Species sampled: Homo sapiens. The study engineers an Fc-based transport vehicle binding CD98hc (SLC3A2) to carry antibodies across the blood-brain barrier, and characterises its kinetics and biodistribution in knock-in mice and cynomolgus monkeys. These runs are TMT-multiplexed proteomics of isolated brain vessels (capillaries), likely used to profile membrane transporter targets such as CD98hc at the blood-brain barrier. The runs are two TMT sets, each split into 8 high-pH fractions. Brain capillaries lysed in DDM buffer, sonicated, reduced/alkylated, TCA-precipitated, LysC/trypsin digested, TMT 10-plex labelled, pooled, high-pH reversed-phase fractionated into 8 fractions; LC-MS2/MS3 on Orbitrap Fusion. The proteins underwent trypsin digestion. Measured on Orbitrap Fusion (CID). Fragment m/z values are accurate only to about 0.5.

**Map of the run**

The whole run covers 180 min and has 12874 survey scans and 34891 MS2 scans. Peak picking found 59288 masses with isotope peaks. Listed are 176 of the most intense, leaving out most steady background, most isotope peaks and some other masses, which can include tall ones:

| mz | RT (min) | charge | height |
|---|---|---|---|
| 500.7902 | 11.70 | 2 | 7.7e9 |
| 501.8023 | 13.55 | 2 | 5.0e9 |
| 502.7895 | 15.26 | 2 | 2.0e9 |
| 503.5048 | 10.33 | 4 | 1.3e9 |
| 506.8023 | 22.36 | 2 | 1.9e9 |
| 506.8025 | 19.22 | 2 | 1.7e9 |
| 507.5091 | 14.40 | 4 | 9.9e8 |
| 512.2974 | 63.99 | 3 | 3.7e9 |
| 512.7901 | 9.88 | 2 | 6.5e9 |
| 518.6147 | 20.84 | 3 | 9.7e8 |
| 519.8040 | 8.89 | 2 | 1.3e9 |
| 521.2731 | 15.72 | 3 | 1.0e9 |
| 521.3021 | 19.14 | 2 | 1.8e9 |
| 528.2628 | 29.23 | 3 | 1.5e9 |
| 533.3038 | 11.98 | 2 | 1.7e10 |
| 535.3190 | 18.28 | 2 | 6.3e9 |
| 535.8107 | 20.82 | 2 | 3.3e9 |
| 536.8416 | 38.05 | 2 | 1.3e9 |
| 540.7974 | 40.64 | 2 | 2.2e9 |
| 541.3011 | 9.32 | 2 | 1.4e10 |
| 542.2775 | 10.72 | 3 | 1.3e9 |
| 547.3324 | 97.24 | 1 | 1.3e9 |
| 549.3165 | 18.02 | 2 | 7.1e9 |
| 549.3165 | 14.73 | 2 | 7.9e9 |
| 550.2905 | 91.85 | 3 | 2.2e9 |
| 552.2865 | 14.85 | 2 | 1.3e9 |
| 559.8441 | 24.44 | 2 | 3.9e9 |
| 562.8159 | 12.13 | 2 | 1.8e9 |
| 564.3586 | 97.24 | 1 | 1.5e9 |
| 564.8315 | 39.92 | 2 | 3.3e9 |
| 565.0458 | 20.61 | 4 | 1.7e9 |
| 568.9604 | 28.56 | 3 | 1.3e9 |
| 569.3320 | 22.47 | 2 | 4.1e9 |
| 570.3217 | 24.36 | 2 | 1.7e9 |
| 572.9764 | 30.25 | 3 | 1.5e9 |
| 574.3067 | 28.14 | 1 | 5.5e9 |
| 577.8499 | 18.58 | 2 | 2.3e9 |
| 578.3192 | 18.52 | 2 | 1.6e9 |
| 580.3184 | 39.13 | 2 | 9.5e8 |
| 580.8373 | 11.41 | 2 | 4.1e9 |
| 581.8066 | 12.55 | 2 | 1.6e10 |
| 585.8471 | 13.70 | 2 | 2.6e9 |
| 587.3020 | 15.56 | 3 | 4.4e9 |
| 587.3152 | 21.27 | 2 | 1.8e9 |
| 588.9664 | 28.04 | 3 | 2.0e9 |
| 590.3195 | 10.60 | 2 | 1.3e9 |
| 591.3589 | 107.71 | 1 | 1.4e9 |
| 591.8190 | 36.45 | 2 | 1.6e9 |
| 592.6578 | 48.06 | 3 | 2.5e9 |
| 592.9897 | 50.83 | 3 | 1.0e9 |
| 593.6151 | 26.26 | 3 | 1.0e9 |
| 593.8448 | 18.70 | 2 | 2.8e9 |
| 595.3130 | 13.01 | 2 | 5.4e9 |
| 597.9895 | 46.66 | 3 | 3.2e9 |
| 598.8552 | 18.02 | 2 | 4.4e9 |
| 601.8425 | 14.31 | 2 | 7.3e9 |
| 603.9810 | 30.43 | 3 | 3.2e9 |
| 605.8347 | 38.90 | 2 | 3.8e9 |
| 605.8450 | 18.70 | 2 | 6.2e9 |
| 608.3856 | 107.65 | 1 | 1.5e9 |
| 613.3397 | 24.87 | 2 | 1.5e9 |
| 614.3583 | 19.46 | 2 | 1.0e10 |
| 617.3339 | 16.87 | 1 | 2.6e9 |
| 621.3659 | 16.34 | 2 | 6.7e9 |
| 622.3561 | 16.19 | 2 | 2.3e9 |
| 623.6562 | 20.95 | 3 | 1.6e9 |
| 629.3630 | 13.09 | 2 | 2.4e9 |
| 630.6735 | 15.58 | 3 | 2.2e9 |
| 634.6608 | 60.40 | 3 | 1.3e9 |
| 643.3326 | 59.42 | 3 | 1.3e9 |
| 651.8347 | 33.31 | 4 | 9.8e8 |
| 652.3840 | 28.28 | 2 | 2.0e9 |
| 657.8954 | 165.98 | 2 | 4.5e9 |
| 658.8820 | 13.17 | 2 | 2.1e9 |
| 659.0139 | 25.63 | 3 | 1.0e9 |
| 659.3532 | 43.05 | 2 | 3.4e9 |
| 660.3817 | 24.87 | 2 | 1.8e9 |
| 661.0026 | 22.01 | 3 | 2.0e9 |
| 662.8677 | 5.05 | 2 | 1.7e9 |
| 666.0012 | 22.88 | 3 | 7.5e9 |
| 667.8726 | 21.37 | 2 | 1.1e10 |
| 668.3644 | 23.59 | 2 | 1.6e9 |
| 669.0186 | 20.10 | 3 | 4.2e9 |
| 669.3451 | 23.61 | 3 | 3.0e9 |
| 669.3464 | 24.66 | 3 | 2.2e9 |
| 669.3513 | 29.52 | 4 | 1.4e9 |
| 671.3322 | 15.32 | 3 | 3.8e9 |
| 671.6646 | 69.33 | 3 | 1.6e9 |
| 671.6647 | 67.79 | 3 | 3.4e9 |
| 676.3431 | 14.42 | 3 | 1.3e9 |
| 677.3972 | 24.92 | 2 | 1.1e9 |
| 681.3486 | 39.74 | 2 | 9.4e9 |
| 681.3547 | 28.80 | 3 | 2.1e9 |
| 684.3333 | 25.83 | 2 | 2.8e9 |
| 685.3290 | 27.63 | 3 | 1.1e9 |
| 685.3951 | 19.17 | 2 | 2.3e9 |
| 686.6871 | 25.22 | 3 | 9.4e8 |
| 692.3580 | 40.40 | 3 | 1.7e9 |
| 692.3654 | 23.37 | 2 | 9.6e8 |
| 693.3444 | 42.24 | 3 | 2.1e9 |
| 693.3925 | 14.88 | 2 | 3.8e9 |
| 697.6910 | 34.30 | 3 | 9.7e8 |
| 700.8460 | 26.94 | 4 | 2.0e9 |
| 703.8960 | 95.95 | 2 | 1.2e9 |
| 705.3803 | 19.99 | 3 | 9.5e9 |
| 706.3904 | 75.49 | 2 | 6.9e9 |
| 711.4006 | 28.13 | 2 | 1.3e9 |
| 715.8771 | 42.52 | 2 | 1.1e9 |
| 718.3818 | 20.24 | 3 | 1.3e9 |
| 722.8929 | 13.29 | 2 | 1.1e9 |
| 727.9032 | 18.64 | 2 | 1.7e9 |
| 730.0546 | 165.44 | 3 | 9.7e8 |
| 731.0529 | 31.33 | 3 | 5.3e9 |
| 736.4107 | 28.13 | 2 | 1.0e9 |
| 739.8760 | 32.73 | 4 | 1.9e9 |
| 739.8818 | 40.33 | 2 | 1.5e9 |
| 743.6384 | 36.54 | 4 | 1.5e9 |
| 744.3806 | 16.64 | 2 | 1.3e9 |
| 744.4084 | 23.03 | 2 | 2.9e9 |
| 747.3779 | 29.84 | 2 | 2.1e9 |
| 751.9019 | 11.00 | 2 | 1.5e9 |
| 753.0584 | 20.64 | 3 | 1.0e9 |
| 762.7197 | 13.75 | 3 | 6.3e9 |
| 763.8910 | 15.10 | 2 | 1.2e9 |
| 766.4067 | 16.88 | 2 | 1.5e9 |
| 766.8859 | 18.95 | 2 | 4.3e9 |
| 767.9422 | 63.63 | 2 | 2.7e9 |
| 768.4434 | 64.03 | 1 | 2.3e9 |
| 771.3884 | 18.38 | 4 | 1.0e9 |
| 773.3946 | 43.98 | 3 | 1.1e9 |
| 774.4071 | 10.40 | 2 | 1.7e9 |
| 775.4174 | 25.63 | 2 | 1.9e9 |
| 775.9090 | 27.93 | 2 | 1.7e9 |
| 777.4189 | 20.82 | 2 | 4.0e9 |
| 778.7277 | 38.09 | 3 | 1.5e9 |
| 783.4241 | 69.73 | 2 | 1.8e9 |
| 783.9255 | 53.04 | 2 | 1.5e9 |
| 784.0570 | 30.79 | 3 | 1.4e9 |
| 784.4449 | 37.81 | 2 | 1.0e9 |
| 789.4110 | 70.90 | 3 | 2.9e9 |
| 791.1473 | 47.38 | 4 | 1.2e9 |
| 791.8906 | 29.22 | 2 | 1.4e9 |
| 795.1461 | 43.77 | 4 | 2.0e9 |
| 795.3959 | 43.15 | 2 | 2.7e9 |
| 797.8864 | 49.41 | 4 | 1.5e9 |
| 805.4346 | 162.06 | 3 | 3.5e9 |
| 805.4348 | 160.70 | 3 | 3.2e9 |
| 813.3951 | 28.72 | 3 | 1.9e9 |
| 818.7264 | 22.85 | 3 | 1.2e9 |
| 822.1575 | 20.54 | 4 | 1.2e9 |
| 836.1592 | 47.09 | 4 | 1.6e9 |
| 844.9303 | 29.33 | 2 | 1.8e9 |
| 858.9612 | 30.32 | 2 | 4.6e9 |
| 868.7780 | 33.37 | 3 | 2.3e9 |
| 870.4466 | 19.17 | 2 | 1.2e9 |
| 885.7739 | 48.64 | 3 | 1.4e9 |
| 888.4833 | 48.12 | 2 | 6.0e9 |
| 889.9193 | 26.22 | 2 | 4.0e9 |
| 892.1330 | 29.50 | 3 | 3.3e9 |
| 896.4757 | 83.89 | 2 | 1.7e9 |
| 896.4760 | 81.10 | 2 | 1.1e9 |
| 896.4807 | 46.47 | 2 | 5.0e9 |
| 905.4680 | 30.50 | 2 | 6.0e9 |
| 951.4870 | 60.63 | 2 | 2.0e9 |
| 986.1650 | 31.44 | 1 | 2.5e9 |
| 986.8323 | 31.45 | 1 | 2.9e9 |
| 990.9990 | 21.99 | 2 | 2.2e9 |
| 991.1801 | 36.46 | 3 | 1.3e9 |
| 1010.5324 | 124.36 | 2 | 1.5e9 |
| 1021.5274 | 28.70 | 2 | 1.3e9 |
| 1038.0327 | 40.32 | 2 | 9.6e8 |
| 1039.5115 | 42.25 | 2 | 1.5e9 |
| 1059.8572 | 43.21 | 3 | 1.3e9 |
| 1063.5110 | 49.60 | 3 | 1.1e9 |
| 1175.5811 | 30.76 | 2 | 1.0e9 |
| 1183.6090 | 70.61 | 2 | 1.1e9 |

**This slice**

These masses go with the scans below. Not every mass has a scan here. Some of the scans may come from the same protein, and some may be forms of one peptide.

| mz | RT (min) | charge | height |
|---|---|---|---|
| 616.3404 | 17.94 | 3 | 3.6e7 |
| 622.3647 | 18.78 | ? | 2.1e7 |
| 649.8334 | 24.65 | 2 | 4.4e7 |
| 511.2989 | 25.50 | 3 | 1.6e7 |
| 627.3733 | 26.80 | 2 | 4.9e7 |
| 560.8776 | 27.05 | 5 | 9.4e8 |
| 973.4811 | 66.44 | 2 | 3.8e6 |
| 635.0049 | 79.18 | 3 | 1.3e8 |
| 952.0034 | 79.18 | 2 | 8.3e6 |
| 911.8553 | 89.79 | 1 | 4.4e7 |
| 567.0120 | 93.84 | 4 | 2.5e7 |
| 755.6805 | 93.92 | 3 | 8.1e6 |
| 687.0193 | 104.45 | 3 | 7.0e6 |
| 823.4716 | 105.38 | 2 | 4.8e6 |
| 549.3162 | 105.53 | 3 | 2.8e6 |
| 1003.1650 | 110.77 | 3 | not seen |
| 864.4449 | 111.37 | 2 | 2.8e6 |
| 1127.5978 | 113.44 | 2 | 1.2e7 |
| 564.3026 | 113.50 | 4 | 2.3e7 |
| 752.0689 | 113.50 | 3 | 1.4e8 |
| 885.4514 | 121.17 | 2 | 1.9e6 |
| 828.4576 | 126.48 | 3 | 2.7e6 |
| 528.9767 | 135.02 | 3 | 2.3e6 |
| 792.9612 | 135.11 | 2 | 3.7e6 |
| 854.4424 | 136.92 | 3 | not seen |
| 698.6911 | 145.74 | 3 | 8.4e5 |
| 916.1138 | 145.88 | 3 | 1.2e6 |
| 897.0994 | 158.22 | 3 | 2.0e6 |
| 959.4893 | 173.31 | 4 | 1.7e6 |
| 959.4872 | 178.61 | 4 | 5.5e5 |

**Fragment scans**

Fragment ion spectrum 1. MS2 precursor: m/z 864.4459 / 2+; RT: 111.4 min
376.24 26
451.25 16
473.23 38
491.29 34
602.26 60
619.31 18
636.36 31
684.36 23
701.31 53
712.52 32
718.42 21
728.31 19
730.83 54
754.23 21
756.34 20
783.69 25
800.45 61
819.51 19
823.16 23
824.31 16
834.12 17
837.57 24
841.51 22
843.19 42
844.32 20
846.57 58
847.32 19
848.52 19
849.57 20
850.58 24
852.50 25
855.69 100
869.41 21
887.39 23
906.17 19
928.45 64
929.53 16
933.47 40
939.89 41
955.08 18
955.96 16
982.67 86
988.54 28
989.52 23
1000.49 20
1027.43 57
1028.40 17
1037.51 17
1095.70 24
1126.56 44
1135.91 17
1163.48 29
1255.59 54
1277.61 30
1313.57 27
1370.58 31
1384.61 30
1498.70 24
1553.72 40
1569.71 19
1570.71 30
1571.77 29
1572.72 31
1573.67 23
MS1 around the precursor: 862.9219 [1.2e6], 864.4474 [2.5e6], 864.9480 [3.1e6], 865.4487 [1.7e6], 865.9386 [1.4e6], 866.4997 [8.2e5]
Fragment assignments:
451.25  y(3)
728.31  y(5)
841.51  y(6)
928.45  y(7)
1027.43  y(8)
1126.56  y(9)
1255.59  y(10)
1384.61  y(11)
473.23  b(2)
602.26  b(3)
701.31  b(4)
800.45  b(5)
887.39  b(6)
1000.49  b(7)
1163.48  b(8)
1277.61  b(9)
1553.72  b(11)
619.31  y(10)-H2O++
684.36  b(4)-NH3
869.41  b(6)-H2O
855.69  precursor-H2O++
929.53  y(7) iso1
1028.40  y(8) iso1
What it could be:
  [TMT6plex]-NEEVVSLYNFER	99%
From: Laminin subunit alpha-5 (LAMA5, O15230)

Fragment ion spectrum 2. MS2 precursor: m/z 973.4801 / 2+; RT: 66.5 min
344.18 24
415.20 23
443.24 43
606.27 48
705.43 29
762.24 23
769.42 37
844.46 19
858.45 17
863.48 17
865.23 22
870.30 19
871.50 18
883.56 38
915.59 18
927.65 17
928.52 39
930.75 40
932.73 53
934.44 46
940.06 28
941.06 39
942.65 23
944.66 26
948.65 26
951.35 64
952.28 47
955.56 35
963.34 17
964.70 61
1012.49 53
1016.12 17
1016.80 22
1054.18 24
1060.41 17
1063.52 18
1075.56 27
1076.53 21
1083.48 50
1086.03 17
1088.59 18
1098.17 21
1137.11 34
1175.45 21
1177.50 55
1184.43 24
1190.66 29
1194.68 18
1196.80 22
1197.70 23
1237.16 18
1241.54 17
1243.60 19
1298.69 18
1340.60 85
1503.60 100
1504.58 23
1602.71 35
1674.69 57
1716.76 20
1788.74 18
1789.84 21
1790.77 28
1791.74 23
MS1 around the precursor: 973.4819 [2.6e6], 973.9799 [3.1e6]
Fragment assignments:
705.43  y(6)
762.24  y(7)
863.48  y(8)
934.44  y(9)
1063.52  y(10)
1177.50  y(11)
1340.60  y(12)
1503.60  y(13)
1602.71  y(14)
344.18  b(1)
443.24  b(2)
606.27  b(3)
769.42  b(4)
883.56  b(5)
1012.49  b(6)
1083.48  b(7)
1184.43  b(8)
1241.54  b(9)
1298.69  b(10)
1674.69  b(13)
415.20  a(2)
964.70  precursor-H2O++
1504.58  y(13) iso1
What it could be:
  [TMT6plex]-NVYYNEATGGNYVPR	99%
From: Tubulin beta-4A chain (TUBB4A, P04350)

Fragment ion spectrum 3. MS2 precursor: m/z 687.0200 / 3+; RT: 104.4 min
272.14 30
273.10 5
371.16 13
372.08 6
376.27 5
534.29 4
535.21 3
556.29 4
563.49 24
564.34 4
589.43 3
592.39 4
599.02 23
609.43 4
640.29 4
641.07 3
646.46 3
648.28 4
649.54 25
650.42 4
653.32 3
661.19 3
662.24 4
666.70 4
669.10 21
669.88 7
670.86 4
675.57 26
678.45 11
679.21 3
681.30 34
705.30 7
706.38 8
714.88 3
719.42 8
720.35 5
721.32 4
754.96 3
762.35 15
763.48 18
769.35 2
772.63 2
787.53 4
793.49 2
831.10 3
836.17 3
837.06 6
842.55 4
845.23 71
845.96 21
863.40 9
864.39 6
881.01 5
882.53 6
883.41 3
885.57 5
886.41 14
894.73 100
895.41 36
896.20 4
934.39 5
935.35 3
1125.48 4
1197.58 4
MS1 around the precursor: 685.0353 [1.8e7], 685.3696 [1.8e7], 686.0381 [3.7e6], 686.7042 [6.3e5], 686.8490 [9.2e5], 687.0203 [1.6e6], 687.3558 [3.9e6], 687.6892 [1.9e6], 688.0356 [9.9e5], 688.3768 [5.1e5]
Relative to scan 2, this peptide measures about 113.09 Da heavier. Shared peaks include that scan's y(6), y(7) and y(8). Moved by the same mass: scan 2's b(2) to 556.29 (b(3) here), b(3) to 719.42 (b(4) here), b(4) to 882.53 (b(5) here), b(6) to 1125.48 (b(7) here).
Fragment assignments:
272.14  y(2)
371.16  y(3)
534.29  y(4)
648.28  y(5)
705.30  y(6)
762.35  y(7)
863.40  y(8)
589.43  y(11)++
556.29  b(3)
719.42  b(4)
882.53  b(5)
1125.48  b(7)
563.49  b(7)++
599.02  b(8)++
649.54  b(9)++
706.38  b(11)++
763.48  b(12)++
845.23  b(13)++
894.73  b(14)++
669.10  b(10)-H2O++
681.30  precursor-H2O+++
720.35  b(4) iso1
883.41  b(5) iso1
What it could be:
  [TMT6plex]-INVYYNEATGGNYVPR	99%
From: Tubulin beta-4A chain (TUBB4A, P04350)

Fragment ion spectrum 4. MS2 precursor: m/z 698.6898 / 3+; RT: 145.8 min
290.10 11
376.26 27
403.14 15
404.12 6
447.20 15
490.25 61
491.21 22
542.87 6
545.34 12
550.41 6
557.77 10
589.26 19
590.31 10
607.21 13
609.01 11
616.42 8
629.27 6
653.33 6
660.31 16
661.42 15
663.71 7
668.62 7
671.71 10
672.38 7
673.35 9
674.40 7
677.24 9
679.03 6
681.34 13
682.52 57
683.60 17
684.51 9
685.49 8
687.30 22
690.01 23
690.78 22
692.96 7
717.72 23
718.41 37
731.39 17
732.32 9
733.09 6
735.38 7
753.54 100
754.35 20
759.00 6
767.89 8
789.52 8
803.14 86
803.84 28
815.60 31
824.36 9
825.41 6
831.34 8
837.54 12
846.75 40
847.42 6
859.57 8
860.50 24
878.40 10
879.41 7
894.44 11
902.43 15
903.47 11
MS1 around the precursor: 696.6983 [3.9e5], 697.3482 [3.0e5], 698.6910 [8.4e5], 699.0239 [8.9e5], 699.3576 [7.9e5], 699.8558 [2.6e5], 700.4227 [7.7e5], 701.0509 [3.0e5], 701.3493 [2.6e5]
Fragment assignments:
290.10  y(2)
403.14  y(3)
490.25  y(4)
589.26  y(5)
660.31  y(6)
731.39  y(7)
878.40  y(8)
653.33  y(12)++
545.34  b(3)
902.43  b(6)
609.01  b(9)++
682.52  b(10)++
717.72  b(11)++
753.54  b(12)++
803.14  b(13)++
846.75  b(14)++
673.35  b(10)-H2O++
837.54  b(14)-H2O++
491.21  y(4) iso1
590.31  y(5) iso1
732.32  y(7) iso1
879.41  y(8) iso1
What it could be:
  [TMT6plex]-SIDEDIGEQFAAVSLDR	99%
From: Laminin subunit alpha-5 (LAMA5, O15230)

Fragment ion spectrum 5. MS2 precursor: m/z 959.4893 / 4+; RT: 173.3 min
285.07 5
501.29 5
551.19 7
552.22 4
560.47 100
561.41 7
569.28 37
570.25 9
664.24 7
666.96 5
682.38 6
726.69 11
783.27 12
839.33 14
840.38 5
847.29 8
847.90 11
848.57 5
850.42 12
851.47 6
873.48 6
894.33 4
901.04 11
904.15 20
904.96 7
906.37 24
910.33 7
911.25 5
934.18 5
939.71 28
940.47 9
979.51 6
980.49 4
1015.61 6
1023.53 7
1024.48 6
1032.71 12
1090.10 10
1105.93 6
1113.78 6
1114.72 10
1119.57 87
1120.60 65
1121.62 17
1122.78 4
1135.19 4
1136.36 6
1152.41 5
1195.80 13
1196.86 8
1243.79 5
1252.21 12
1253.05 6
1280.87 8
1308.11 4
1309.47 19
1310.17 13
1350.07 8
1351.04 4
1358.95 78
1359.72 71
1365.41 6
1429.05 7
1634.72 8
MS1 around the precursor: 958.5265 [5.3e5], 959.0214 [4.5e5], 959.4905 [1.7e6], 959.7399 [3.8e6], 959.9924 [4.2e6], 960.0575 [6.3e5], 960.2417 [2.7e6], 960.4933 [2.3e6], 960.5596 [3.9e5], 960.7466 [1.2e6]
Fragment assignments:
569.28  y(5)
285.07  y(5)++
682.38  y(6)
1119.57  y(10)
560.47  y(10)++
666.96  y(13)++
1136.36  y(21)++
501.29  b(3)
850.42  b(6)
904.15  b(14)++
939.71  b(15)++
1032.71  b(17)++
1195.80  b(19)++
1252.21  b(20)++
1280.87  b(21)++
1309.47  b(22)++
1358.95  b(23)++
1023.53  b(17)-H2O++
1350.07  b(23)-H2O++ or b(23)-NH3++
570.25  y(5) iso1
851.47  b(6) iso1
1120.60  y(10) iso1
What it could be:
  [TMT6plex]-ATVYSVEQDNDLELADAYYLGGVPPDQLPPSLR	90%
From: Laminin subunit alpha-5 (LAMA5, O15230)

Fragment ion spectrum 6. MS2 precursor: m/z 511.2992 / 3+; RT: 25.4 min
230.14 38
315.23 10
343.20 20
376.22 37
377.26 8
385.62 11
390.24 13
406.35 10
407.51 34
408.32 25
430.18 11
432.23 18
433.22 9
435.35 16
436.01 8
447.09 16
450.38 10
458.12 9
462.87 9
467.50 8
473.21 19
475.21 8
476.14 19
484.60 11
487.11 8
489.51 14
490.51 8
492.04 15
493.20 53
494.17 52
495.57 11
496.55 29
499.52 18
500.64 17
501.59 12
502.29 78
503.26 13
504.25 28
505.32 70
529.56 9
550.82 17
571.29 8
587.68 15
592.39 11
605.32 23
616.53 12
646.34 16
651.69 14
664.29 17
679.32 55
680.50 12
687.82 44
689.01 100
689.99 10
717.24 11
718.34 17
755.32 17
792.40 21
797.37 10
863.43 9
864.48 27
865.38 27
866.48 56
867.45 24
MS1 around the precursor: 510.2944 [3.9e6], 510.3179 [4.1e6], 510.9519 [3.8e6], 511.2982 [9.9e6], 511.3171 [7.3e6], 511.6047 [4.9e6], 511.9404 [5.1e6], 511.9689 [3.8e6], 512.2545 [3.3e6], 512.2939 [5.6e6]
Fragment assignments:
376.22  y(1)
504.25  y(3)
605.32  y(4)
718.34  y(5)
473.21  y(7)++
550.82  y(8)++
432.23  b(2)
343.20  b(4)++
407.51  b(5)++
571.29  b(3)-NH3
505.32  precursor-H2O+++
377.26  y(1) iso1
What it could be:
  [TMT6plex]-SDRPELTGAK[TMT6plex]	95%
From: Electron transfer flavoprotein subunit alpha, mitochondrial (ETFA, P13804)

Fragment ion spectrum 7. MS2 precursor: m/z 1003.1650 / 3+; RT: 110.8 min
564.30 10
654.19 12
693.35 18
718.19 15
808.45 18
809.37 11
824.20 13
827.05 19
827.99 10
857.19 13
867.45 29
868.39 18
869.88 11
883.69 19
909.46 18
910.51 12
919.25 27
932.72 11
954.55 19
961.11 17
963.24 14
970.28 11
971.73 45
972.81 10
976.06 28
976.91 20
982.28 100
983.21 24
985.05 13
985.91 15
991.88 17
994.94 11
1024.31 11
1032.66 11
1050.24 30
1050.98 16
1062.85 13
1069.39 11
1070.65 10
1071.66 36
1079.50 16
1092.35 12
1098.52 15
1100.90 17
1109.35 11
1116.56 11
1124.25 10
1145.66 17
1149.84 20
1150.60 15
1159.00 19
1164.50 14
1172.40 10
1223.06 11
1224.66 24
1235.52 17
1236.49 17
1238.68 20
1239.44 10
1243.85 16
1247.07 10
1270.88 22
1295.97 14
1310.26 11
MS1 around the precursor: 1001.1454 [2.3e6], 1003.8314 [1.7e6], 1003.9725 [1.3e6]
Fragment assignments:
564.30  y(3)
693.35  y(4)
808.45  y(5)
909.46  y(6)
1024.31  y(7)
1164.50  b(8)
1235.52  b(9)
718.19  b(11)++
827.05  b(13)++
883.69  b(14)++
919.25  b(15)++
1050.24  b(17)++
809.37  y(5) iso1
910.51  y(6) iso1
What it could be:
  [TMT6plex]-DQLEAHIQAAQAM[Oxidation]LAM[Oxidation]DTDETSK[TMT6plex]	99%
From: Laminin subunit alpha-5 (LAMA5, O15230)

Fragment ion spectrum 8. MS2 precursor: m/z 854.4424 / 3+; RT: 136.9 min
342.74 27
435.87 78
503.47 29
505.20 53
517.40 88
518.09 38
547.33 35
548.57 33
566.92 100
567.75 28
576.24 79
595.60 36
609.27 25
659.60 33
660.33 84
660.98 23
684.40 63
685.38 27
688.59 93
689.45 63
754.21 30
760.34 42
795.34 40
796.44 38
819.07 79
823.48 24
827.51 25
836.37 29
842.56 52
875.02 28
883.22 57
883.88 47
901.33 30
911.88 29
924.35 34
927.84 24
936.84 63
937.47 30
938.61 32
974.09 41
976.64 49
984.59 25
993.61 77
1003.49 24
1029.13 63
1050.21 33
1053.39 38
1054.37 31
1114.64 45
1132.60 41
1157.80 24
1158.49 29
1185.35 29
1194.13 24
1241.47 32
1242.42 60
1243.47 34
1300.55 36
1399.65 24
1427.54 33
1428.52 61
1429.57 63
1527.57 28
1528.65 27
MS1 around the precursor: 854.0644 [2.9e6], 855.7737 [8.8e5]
Fragment assignments:
505.20  y(4)
576.24  y(5)
760.34  y(7)
1003.49  y(9)
1132.60  y(10)
566.92  y(10)++
924.35  y(16)++
1053.39  y(18)++
827.51  b(5)
1114.64  b(8)
1300.55  b(9)
1429.57  b(10)
901.33  b(13)++
936.84  b(14)++
993.61  b(15)++
1029.13  b(16)++
1194.13  b(19)++
927.84  b(14)-H2O++
1185.35  b(19)-H2O++
984.59  b(15)-H2O++ or b(7)-NH3
What it could be:
  [TMT6plex]-VQEQLSSLWEENQ[Deamidated]ALATQTR	55%
  [TMT6plex]-VQEQLSSLWEEN[Deamidated]QALATQTR	45%
Same sequence; the site is what is uncertain.
From: Laminin subunit alpha-5 (LAMA5, O15230)

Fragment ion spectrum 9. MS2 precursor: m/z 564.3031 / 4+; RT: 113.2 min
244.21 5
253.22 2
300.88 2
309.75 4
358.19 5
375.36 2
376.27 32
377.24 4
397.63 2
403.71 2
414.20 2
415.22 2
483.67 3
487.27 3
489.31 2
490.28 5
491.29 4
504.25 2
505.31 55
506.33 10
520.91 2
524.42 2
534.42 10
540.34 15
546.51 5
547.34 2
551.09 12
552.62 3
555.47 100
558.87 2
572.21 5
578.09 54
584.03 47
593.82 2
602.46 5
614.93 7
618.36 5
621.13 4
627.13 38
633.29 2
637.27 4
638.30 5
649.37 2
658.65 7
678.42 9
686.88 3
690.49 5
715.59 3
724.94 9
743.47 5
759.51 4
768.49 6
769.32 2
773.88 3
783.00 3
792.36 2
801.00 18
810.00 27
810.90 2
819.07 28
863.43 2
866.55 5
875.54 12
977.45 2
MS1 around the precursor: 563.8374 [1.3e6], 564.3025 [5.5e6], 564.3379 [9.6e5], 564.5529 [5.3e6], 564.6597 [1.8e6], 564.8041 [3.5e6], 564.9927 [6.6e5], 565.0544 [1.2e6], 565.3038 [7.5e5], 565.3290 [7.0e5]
Fragment assignments:
376.27  y(1)
505.31  y(2)
618.36  y(3)
686.88  y(11)++
743.47  y(12)++
414.20  b(4)
724.94  b(15)++
768.49  b(16)++
819.07  b(17)++
875.54  b(18)++
487.27  y(2)-H2O
810.00  b(17)-H2O++
377.24  y(1) iso1
506.33  y(2) iso1
What it could be:
  GQDLGQAVLDAGHSVSTLEK[TMT6plex]	99%
From: Laminin subunit alpha-5 (LAMA5, O15230)

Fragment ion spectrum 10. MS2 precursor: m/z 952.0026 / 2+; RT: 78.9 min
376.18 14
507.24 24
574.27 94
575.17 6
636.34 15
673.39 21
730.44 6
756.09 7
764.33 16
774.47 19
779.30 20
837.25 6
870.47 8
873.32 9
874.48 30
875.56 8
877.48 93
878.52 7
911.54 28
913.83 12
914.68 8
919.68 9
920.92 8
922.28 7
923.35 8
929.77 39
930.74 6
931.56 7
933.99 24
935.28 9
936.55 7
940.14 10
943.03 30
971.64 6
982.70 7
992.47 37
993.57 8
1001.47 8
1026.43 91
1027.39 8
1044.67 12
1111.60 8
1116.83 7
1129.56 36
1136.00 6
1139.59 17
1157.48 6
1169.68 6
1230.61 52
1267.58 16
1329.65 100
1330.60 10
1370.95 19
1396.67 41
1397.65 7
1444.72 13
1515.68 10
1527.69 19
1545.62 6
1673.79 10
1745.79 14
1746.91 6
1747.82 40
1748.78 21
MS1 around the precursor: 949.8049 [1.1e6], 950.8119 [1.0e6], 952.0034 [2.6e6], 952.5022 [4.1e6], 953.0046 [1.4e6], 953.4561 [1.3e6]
Fragment assignments:
376.18  y(1)
507.24  y(2)
636.34  y(3)
764.33  y(4)
877.48  y(5)
992.47  y(6)
1129.56  y(7)
1230.61  y(8)
1329.65  y(9)
1444.72  y(10)
1515.68  y(11)
574.27  b(4)
673.39  b(5)
774.47  b(6)
911.54  b(7)
1026.43  b(8)
1139.59  b(9)
1267.58  b(10)
1396.67  b(11)
1527.69  b(12)
1111.60  a(9) or y(7)-H2O
943.03  precursor-H2O++
575.17  b(4) iso1
878.52  y(5) iso1
993.57  y(6) iso1
1027.39  b(8) iso1
1330.60  y(9) iso1
1397.65  b(11) iso1
What it could be:
  [TMT6plex]-GTADVTHDLQEMK[TMT6plex]	99%
From: Solute carrier family 2, facilitated glucose transporter member 1 (SLC2A1, P11166)

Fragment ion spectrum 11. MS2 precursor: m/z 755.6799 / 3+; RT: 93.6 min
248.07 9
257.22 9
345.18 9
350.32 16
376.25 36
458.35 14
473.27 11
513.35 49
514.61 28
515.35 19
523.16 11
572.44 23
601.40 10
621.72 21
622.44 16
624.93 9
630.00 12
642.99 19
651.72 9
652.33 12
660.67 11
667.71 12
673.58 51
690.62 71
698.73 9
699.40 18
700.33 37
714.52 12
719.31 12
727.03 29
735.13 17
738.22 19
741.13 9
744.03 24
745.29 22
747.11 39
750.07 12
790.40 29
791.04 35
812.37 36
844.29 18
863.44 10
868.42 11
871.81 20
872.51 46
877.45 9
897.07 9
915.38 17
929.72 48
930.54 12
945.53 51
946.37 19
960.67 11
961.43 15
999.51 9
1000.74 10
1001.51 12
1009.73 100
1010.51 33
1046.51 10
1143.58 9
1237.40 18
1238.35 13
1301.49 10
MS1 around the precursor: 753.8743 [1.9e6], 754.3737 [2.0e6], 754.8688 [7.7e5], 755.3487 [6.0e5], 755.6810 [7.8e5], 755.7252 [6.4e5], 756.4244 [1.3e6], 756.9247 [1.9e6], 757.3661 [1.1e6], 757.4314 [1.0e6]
Fragment assignments:
376.25  y(1)
513.35  y(2)
257.22  y(2)++
699.40  y(3)
350.32  y(3)++
915.38  y(5)
458.35  y(5)++
1143.58  y(7)
572.44  y(7)++
621.72  y(8)++
690.62  y(9)++
747.11  y(10)++
790.40  y(11)++
871.81  y(12)++
929.72  y(13)++
1009.73  y(14)++
673.58  y(14)+++
248.07  b(2)
523.16  b(4)
1237.40  b(10)
719.31  b(12)++
945.53  b(15)++
750.07  precursor-H2O+++
1238.35  b(10) iso1
What it could be:
  SC[Carbamidomethyl]C[Carbamidomethyl]DYSLHVDISEWHK[TMT6plex]	99%
From: Dihydropyrimidinase-related protein 2 (DPYSL2, Q16555)

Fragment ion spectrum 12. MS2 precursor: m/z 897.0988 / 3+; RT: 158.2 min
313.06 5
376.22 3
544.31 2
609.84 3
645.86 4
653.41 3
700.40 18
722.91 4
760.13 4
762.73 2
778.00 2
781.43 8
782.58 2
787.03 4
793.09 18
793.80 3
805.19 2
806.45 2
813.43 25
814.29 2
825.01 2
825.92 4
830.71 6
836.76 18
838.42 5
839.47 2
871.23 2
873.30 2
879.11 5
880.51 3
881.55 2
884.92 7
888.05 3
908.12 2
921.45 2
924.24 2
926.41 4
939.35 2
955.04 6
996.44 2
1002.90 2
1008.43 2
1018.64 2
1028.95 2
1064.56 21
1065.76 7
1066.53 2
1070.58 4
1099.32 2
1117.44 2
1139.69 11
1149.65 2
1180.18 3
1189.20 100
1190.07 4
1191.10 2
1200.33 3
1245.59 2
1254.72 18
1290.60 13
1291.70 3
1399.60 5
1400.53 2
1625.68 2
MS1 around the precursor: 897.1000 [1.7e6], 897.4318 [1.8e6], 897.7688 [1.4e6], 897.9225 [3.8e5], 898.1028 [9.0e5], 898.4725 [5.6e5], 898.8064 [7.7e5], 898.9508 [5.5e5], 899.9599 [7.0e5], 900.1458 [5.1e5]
Fragment assignments:
313.06  y(2)
1117.44  y(9)
1245.59  y(10)
1399.60  y(12)
700.40  y(12)++
1625.68  y(14)
813.43  y(14)++
926.41  y(16)++
955.04  y(17)++
653.41  b(3)
781.43  b(4)
838.42  b(5)
1064.56  b(7)
1290.60  b(9)
722.91  b(11)++
787.03  b(12)++
1139.69  b(18)++
1189.20  b(19)++
1254.72  b(20)++
778.00  b(12)-H2O++
806.45  b(13)-H2O++
921.45  b(15)-H2O++
1180.18  b(19)-H2O++
782.58  b(4) iso1
839.47  b(5) iso1
1291.70  b(9) iso1
1400.53  y(12) iso1
What it could be:
  [TMT6plex]-FYLQGPEPEPGQGTEDRFVMY	99%
From: Laminin subunit alpha-5 (LAMA5, O15230)

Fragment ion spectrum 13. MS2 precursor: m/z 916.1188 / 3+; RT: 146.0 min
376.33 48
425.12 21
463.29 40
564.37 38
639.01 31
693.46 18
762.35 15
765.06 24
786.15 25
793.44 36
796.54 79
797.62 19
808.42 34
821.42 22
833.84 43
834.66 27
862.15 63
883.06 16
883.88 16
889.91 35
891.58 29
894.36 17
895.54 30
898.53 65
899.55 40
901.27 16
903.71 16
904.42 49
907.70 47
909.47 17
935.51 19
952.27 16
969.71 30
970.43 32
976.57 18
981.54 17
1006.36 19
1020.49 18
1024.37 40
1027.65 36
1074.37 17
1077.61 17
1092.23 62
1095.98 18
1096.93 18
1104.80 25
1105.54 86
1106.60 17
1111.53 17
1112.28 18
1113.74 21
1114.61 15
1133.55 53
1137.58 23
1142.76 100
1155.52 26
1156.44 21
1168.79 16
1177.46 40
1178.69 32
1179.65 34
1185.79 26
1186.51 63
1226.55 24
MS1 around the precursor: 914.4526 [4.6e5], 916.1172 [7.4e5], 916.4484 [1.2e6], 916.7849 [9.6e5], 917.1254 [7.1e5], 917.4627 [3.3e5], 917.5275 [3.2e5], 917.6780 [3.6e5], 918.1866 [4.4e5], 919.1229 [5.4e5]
Against scan 7, this peptide measures about 261.14 Da lighter. The peaks in common include scan 7's y(3), y(4), y(5), y(6) and y(7).
Fragment assignments:
376.33  y(1)
463.29  y(2)
564.37  y(3)
693.46  y(4)
808.42  y(5)
909.47  y(6)
1024.37  y(7)
1155.52  y(8)
1226.55  y(9)
935.51  b(8)
1077.61  b(10)
639.01  b(12)++
796.54  b(15)++
862.15  b(16)++
1027.65  b(19)++
1092.23  b(20)++
1142.76  b(21)++
1186.51  b(22)++
970.43  y(16)++ or b(18)++
1156.44  y(8) iso1
What it could be:
  DQLEAHIQAAQAMLAMDTDETSK[TMT6plex]	90%
From: Laminin subunit alpha-5 (LAMA5, O15230)

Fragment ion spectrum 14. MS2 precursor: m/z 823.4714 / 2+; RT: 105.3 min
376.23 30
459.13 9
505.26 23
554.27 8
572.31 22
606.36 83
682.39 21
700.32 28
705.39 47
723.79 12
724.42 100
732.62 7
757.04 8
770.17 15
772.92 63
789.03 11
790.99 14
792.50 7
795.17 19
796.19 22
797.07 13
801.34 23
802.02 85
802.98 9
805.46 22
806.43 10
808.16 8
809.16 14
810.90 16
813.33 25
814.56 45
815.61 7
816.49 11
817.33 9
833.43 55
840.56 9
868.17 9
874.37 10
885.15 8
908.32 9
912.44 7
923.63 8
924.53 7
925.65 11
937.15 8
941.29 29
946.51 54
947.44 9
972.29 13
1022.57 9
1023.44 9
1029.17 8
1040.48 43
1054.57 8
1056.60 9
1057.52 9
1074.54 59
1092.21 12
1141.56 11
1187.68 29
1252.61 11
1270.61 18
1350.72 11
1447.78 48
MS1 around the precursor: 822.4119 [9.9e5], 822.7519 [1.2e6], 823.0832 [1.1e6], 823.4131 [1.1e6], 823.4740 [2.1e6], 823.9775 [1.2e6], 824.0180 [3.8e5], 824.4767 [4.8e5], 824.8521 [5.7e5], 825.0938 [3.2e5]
Fragment assignments:
376.23  y(1)
505.26  y(2)
606.36  y(3)
705.39  y(4)
833.43  y(5)
946.51  y(6)
1074.54  y(7)
1187.68  y(8)
1350.72  y(9)
1447.78  y(10)
724.42  y(10)++
772.92  y(11)++
459.13  b(4)
572.31  b(5)
700.32  b(6)
813.33  b(7)
1040.48  b(9)
1141.56  b(10)
1270.61  b(11)
816.49  y(5)-NH3
1056.60  y(7)-H2O
554.27  b(5)-H2O
682.39  b(6)-H2O
1022.57  b(9)-H2O
1252.61  b(11)-H2O
814.56  precursor-H2O++
947.44  y(6) iso1
What it could be:
  TPPYLQLQVTEK[TMT6plex]	99%
From: Laminin subunit alpha-5 (LAMA5, O15230)

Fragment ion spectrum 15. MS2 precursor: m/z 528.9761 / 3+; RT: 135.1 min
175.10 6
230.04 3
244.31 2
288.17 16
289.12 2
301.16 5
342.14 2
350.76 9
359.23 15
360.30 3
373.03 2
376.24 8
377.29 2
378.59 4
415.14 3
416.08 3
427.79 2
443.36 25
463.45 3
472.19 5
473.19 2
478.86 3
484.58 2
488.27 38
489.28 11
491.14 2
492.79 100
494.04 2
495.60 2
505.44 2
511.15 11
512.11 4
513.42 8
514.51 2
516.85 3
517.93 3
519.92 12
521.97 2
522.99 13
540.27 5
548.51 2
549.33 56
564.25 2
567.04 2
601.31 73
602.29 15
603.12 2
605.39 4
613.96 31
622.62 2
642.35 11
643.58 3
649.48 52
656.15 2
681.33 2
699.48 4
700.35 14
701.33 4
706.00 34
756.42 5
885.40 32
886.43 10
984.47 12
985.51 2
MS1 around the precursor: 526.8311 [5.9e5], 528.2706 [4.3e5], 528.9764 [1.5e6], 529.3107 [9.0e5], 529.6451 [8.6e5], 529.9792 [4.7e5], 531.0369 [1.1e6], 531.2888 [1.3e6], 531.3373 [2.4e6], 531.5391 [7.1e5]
Fragment assignments:
175.10  y(1)
488.27  y(4)
601.31  y(5)
700.35  y(6)
350.76  y(6)++
613.96  y(11)++
649.48  y(12)++
699.48  b(5)
885.40  b(7)
443.36  b(7)++
984.47  b(8)
492.79  b(8)++
549.33  b(9)++
706.00  b(12)++
681.33  b(5)-H2O
540.27  b(9)-H2O++
522.99  precursor-H2O+++
489.28  y(4) iso1
602.29  y(5) iso1
701.33  y(6) iso1
What it could be:
  [TMT6plex]-GAELVDAVLDVVR	99%
From: Tubulin beta-4A chain (TUBB4A, P04350) (or a close relative)

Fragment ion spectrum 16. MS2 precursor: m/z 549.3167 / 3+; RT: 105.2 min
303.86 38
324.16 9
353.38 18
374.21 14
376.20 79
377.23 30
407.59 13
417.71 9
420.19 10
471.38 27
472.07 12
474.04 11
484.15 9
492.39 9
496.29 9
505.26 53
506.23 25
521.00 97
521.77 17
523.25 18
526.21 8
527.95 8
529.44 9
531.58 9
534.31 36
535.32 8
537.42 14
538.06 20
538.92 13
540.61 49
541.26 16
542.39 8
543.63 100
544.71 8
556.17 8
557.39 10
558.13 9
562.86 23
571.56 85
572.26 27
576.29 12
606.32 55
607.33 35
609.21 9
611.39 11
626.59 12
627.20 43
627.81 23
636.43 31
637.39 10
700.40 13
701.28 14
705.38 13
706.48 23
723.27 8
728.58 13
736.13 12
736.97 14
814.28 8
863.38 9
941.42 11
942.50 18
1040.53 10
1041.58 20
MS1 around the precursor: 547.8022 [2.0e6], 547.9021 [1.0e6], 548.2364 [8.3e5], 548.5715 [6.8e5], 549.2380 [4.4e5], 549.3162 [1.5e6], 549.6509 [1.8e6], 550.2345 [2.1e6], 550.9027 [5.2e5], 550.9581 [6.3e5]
Same neutral mass as scan 14, at another charge and at about the same time. The peaks in common include that scan's b(5), b(6), b(9), y(1), y(2), y(3) and y(4).
Fragment assignments:
376.20  y(1)
505.26  y(2)
606.32  y(3)
303.86  y(3)++
705.38  y(4)
353.38  y(4)++
474.04  y(6)++
538.06  y(7)++
572.26  b(5)
700.40  b(6)
941.42  b(8)
471.38  b(8)++
1040.53  b(9)
521.00  b(9)++
571.56  b(10)++
543.63  precursor-H2O+++
What it could be:
  TPPYLQLQVTEK[TMT6plex]	99%
From: Laminin subunit alpha-5 (LAMA5, O15230)

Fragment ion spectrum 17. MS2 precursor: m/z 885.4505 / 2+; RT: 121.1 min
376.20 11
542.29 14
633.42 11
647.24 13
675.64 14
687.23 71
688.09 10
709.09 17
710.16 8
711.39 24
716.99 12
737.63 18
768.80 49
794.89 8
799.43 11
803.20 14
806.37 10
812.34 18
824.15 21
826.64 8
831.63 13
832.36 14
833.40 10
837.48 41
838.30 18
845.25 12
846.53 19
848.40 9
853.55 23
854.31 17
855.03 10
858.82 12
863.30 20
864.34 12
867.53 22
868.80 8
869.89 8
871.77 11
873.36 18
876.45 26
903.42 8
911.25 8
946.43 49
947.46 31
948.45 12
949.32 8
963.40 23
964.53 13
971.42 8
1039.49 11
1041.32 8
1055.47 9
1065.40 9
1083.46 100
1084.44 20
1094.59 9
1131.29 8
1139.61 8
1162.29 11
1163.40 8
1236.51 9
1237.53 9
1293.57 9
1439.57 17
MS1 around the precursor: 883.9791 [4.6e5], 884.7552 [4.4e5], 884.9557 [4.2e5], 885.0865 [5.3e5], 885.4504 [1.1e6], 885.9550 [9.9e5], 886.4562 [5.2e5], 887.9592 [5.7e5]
Fragment assignments:
687.23  y(7)
824.15  y(8)
971.42  y(9)
1084.44  y(10)
1439.57  y(13)
799.43  b(5)
946.43  b(6)
1083.46  b(7)
1293.57  b(9)
768.80  b(12)++
1065.40  b(7)-H2O
1055.47  a(7)
711.39  b(11)++ or y(13)-H2O++
876.45  precursor-H2O++
688.09  y(7) iso1
947.46  b(6) iso1
What it could be:
  [TMT6plex]-TPEELFHPLGADSQ	99%
From: Solute carrier family 2, facilitated glucose transporter member 1 (SLC2A1, P11166)

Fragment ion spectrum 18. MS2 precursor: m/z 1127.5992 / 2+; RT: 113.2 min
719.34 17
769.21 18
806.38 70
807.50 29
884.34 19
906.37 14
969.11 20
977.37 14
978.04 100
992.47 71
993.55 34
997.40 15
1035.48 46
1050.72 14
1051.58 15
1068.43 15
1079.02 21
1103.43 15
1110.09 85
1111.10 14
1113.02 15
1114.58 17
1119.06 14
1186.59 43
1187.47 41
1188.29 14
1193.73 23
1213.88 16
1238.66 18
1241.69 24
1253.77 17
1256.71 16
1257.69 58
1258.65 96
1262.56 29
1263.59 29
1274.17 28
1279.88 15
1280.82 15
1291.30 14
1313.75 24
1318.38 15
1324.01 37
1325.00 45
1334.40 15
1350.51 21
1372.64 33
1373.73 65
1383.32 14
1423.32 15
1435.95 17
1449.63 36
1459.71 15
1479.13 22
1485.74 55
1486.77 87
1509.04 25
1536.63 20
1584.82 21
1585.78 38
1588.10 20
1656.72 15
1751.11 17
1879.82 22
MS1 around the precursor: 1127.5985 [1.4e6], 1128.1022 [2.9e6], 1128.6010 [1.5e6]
Fragment assignments:
719.34  y(4)
806.38  y(5)
992.47  y(7)
1186.59  y(9)
1257.69  y(10)
1372.64  y(11)
1485.74  y(12)
1584.82  y(13)
978.04  y(17)++
1035.48  y(18)++
769.21  b(8)
997.40  b(10)
1068.43  b(11)
1262.56  b(13)
807.50  y(5) iso1
993.55  y(7) iso1
What it could be:
  GQDLGQAVLDAGHSVSTLEK[TMT6plex]	99%
From: Laminin subunit alpha-5 (LAMA5, O15230)

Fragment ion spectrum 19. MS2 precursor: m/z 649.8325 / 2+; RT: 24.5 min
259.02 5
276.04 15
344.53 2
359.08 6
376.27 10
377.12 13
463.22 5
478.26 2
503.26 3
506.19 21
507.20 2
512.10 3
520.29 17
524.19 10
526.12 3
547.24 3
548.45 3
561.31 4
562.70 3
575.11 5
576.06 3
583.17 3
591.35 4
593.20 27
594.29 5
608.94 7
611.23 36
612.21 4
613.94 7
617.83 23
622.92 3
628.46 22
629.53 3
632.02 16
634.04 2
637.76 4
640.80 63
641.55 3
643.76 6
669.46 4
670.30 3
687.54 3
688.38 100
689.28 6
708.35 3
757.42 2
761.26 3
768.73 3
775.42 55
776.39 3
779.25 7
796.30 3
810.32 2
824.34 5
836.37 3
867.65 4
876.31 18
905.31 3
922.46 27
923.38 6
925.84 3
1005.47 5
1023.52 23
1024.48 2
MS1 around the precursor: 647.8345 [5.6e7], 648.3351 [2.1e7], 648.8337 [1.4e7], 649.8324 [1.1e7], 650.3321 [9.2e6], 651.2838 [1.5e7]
Fragment assignments:
376.27  y(1)
463.22  y(2)
520.29  y(3)
591.35  y(4)
688.38  y(5)
775.42  y(6)
922.46  y(7)
1023.52  y(8)
276.04  b(2)
377.12  b(3)
524.19  b(4)
611.23  b(5)
708.35  b(6)
779.25  b(7)
836.37  b(8)
923.38  b(9)
757.42  y(6)-H2O
1005.47  y(8)-H2O
259.02  b(2)-NH3
359.08  b(3)-H2O
506.19  b(4)-H2O
593.20  b(5)-H2O
761.26  b(7)-H2O
905.31  b(9)-H2O
583.17  a(5)
640.80  precursor-H2O++
612.21  b(5) iso1
689.28  y(5) iso1
776.39  y(6) iso1
1024.48  y(8) iso1
What it could be:
  M[Oxidation]QTFSPAGSK[TMT6plex]	99%
From: Laminin subunit alpha-5 (LAMA5, O15230)

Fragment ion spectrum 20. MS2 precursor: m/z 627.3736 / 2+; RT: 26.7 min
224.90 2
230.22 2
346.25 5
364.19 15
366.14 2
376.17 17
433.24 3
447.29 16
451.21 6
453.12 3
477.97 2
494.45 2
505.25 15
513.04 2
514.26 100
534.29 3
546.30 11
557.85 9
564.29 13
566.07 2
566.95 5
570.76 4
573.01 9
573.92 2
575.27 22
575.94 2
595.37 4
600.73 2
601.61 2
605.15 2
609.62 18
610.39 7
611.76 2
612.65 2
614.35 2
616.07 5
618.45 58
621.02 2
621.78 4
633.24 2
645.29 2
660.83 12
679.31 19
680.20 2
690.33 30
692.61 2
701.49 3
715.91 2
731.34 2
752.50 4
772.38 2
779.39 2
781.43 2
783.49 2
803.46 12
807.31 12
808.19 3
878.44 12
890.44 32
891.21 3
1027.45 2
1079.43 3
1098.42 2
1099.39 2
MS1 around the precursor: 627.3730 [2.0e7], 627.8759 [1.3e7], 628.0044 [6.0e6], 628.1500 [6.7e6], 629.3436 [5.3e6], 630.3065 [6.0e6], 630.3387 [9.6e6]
Fragment assignments:
376.17  y(1)
447.29  y(2)
575.27  y(3)
690.33  y(4)
803.46  y(5)
890.44  y(6)
514.26  y(7)++
570.76  y(8)++
364.19  b(3)
451.21  b(4)
564.29  b(5)
679.31  b(6)
807.31  b(7)
878.44  b(8)
505.25  y(7)-H2O++
346.25  b(3)-H2O
433.24  b(4)-H2O
546.30  b(5)-H2O
779.39  a(7)
618.45  precursor-H2O++
680.20  b(6) iso1
808.19  b(7) iso1
What it could be:
  LLHSLDQAK[TMT6plex]	99%
From: Laminin subunit alpha-5 (LAMA5, O15230)

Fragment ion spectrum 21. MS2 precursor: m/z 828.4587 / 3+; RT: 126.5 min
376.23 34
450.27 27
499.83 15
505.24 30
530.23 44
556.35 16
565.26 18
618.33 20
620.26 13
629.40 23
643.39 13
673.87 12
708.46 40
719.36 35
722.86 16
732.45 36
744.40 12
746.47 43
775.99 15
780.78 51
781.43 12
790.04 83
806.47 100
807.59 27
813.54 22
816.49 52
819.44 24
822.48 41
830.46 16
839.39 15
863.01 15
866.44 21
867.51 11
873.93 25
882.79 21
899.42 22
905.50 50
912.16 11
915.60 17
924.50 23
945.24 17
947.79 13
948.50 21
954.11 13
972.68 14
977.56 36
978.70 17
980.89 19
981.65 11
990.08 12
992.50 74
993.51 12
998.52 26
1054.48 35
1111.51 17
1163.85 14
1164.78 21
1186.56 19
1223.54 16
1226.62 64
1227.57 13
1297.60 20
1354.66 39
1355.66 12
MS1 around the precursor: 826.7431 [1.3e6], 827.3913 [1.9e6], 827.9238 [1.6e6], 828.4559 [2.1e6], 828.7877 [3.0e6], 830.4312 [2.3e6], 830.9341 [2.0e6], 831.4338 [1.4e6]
Relative to scan 18, the neutral mass is about 229.17 Da heavier. Recurring here: scan 18's y(4), y(5), y(7), y(9) and y(17)++. Shifted by that mass: that scan's b(8) to 998.52, b(10) to 1226.62, b(11) to 1297.60.
Fragment assignments:
376.23  y(1)
505.24  y(2)
618.33  y(3)
719.36  y(4)
806.47  y(5)
905.50  y(6)
992.50  y(7)
565.26  y(8)++
1186.56  y(9)
629.40  y(10)++
977.56  y(17)++
530.23  b(3)
643.39  b(4)
899.42  b(7)
998.52  b(8)
1226.62  b(10)
1297.60  b(11)
1354.66  b(12)
746.47  b(13)++
790.04  b(14)++
839.39  b(15)++
990.08  b(18)++
1054.48  b(19)++
819.44  y(14)-H2O++
830.46  b(15)-H2O++
873.93  b(16)-H2O++
924.50  b(17)-H2O++
1111.51  b(9) or y(8)-H2O
822.48  precursor-H2O+++
807.59  y(5) iso1
993.51  y(7) iso1
1227.57  b(10) iso1
1355.66  b(12) iso1
What it could be:
  [TMT6plex]-GQDLGQAVLDAGHSVSTLEK[TMT6plex]	99%
From: Laminin subunit alpha-5 (LAMA5, O15230)

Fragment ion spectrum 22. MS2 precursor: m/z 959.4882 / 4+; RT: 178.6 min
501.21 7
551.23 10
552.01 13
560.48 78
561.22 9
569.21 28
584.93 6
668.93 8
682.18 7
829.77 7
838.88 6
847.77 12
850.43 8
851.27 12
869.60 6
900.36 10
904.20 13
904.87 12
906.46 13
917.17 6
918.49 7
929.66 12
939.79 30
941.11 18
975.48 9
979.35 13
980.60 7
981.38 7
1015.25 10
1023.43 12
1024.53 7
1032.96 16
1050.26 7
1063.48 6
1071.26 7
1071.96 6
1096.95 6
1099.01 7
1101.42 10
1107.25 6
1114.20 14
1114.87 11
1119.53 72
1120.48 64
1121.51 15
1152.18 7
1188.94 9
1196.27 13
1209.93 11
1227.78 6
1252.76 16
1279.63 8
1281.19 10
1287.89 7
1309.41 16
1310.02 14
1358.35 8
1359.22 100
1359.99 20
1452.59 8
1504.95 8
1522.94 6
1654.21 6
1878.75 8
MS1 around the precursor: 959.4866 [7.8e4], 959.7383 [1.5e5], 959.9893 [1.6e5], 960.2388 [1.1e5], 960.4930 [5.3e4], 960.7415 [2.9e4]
Same precursor as scan 5, but 5 min later. The peaks in common include that scan's b(3), b(6), b(17)++, b(22)++, y(5), y(6), y(10) and y(10)++.
Fragment assignments:
569.21  y(5)
682.18  y(6)
1119.53  y(10)
560.48  y(10)++
1015.25  y(19)++
1071.26  y(20)++
501.21  b(3)
850.43  b(6)
1032.96  b(17)++
1114.20  b(18)++
1309.41  b(22)++
551.23  y(5)-H2O
1101.42  y(10)-H2O
1023.43  b(17)-H2O++
979.35  b(7) or y(18)++
1120.48  y(10) iso1
What it could be:
  [TMT6plex]-ATVYSVEQDNDLELADAYYLGGVPPDQLPPSLR	90%
From: Laminin subunit alpha-5 (LAMA5, O15230)

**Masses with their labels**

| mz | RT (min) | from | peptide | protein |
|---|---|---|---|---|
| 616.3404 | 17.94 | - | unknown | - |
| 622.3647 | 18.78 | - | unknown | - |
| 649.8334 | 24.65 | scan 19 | M[Oxidation]QTFSPAGSK[TMT6plex] | LAMA5 |
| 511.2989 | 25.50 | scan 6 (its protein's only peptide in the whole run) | [TMT6plex]-SDRPELTGAK[TMT6plex] | ETFA (rests on one peptide) |
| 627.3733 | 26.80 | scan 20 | LLHSLDQAK[TMT6plex] | LAMA5 |
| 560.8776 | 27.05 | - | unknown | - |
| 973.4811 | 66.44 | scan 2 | [TMT6plex]-NVYYNEATGGNYVPR | TUBB4A |
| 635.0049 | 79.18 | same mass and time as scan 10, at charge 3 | [TMT6plex]-GTADVTHDLQEMK[TMT6plex] | SLC2A1 |
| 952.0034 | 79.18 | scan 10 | [TMT6plex]-GTADVTHDLQEMK[TMT6plex] | SLC2A1 |
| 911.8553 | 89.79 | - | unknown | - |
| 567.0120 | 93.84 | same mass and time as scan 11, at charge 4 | SC[Carbamidomethyl]C[Carbamidomethyl]DYSLHVDISEWHK[TMT6plex] | DPYSL2 |
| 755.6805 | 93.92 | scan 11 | SC[Carbamidomethyl]C[Carbamidomethyl]DYSLHVDISEWHK[TMT6plex] | DPYSL2 |
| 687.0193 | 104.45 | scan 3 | [TMT6plex]-INVYYNEATGGNYVPR | TUBB4A |
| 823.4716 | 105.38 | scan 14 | TPPYLQLQVTEK[TMT6plex] | LAMA5 |
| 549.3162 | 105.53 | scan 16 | TPPYLQLQVTEK[TMT6plex] | LAMA5 |
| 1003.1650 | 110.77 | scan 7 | [TMT6plex]-DQLEAHIQAAQAM[Oxidation]LAM[Oxidation]DTDETSK[TMT6plex] | LAMA5 |
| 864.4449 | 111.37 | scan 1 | [TMT6plex]-NEEVVSLYNFER | LAMA5 |
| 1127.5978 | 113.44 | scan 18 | GQDLGQAVLDAGHSVSTLEK[TMT6plex] | LAMA5 |
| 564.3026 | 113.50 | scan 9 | GQDLGQAVLDAGHSVSTLEK[TMT6plex] | LAMA5 |
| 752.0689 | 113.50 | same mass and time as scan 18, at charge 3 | GQDLGQAVLDAGHSVSTLEK[TMT6plex] | LAMA5 |
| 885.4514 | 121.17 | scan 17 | [TMT6plex]-TPEELFHPLGADSQ | SLC2A1 |
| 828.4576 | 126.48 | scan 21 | [TMT6plex]-GQDLGQAVLDAGHSVSTLEK[TMT6plex] | LAMA5 |
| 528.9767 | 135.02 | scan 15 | [TMT6plex]-GAELVDAVLDVVR | TUBB4A (or a close relative) |
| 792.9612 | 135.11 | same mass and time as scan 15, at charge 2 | [TMT6plex]-GAELVDAVLDVVR | TUBB4A (or a close relative) |
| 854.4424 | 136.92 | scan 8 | [TMT6plex]-VQEQLSSLWEENQ[Deamidated]ALATQTR (site uncertain) | LAMA5 |
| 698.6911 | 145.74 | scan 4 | [TMT6plex]-SIDEDIGEQFAAVSLDR | LAMA5 |
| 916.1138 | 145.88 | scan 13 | DQLEAHIQAAQAMLAMDTDETSK[TMT6plex] | LAMA5 |
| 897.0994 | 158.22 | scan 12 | [TMT6plex]-FYLQGPEPEPGQGTEDRFVMY | LAMA5 |
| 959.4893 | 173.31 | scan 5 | [TMT6plex]-ATVYSVEQDNDLELADAYYLGGVPPDQLPPSLR | LAMA5 |
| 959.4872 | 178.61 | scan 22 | [TMT6plex]-ATVYSVEQDNDLELADAYYLGGVPPDQLPPSLR | LAMA5 |

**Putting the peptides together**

- Scans 1, 4, 5, 7, 8, 9, 12, 13, 14, 16, 18, 19, 20, 21 and 22: 10 peptides of Laminin subunit alpha-5 (LAMA5, O15230). These scans cover residues 2352-2371, 2443-2451, 2472-2481, 2605-2627, 2669-2688, 2764-2784, 2819-2835, 2906-2917, 3046-3078 and 3566-3577 of its 3695 residues.
- Scans 2, 3 and 15: 3 peptides of Tubulin beta-4A chain (TUBB4A, P04350). These scans cover residues 47-62 and 109-121 of its 444 residues. 1 of the peptides could also come from a close relative.
- Scans 10 and 17: 2 peptides of Solute carrier family 2, facilitated glucose transporter member 1 (SLC2A1, P11166). These scans cover residues 233-245 and 478-491 of its 492 residues.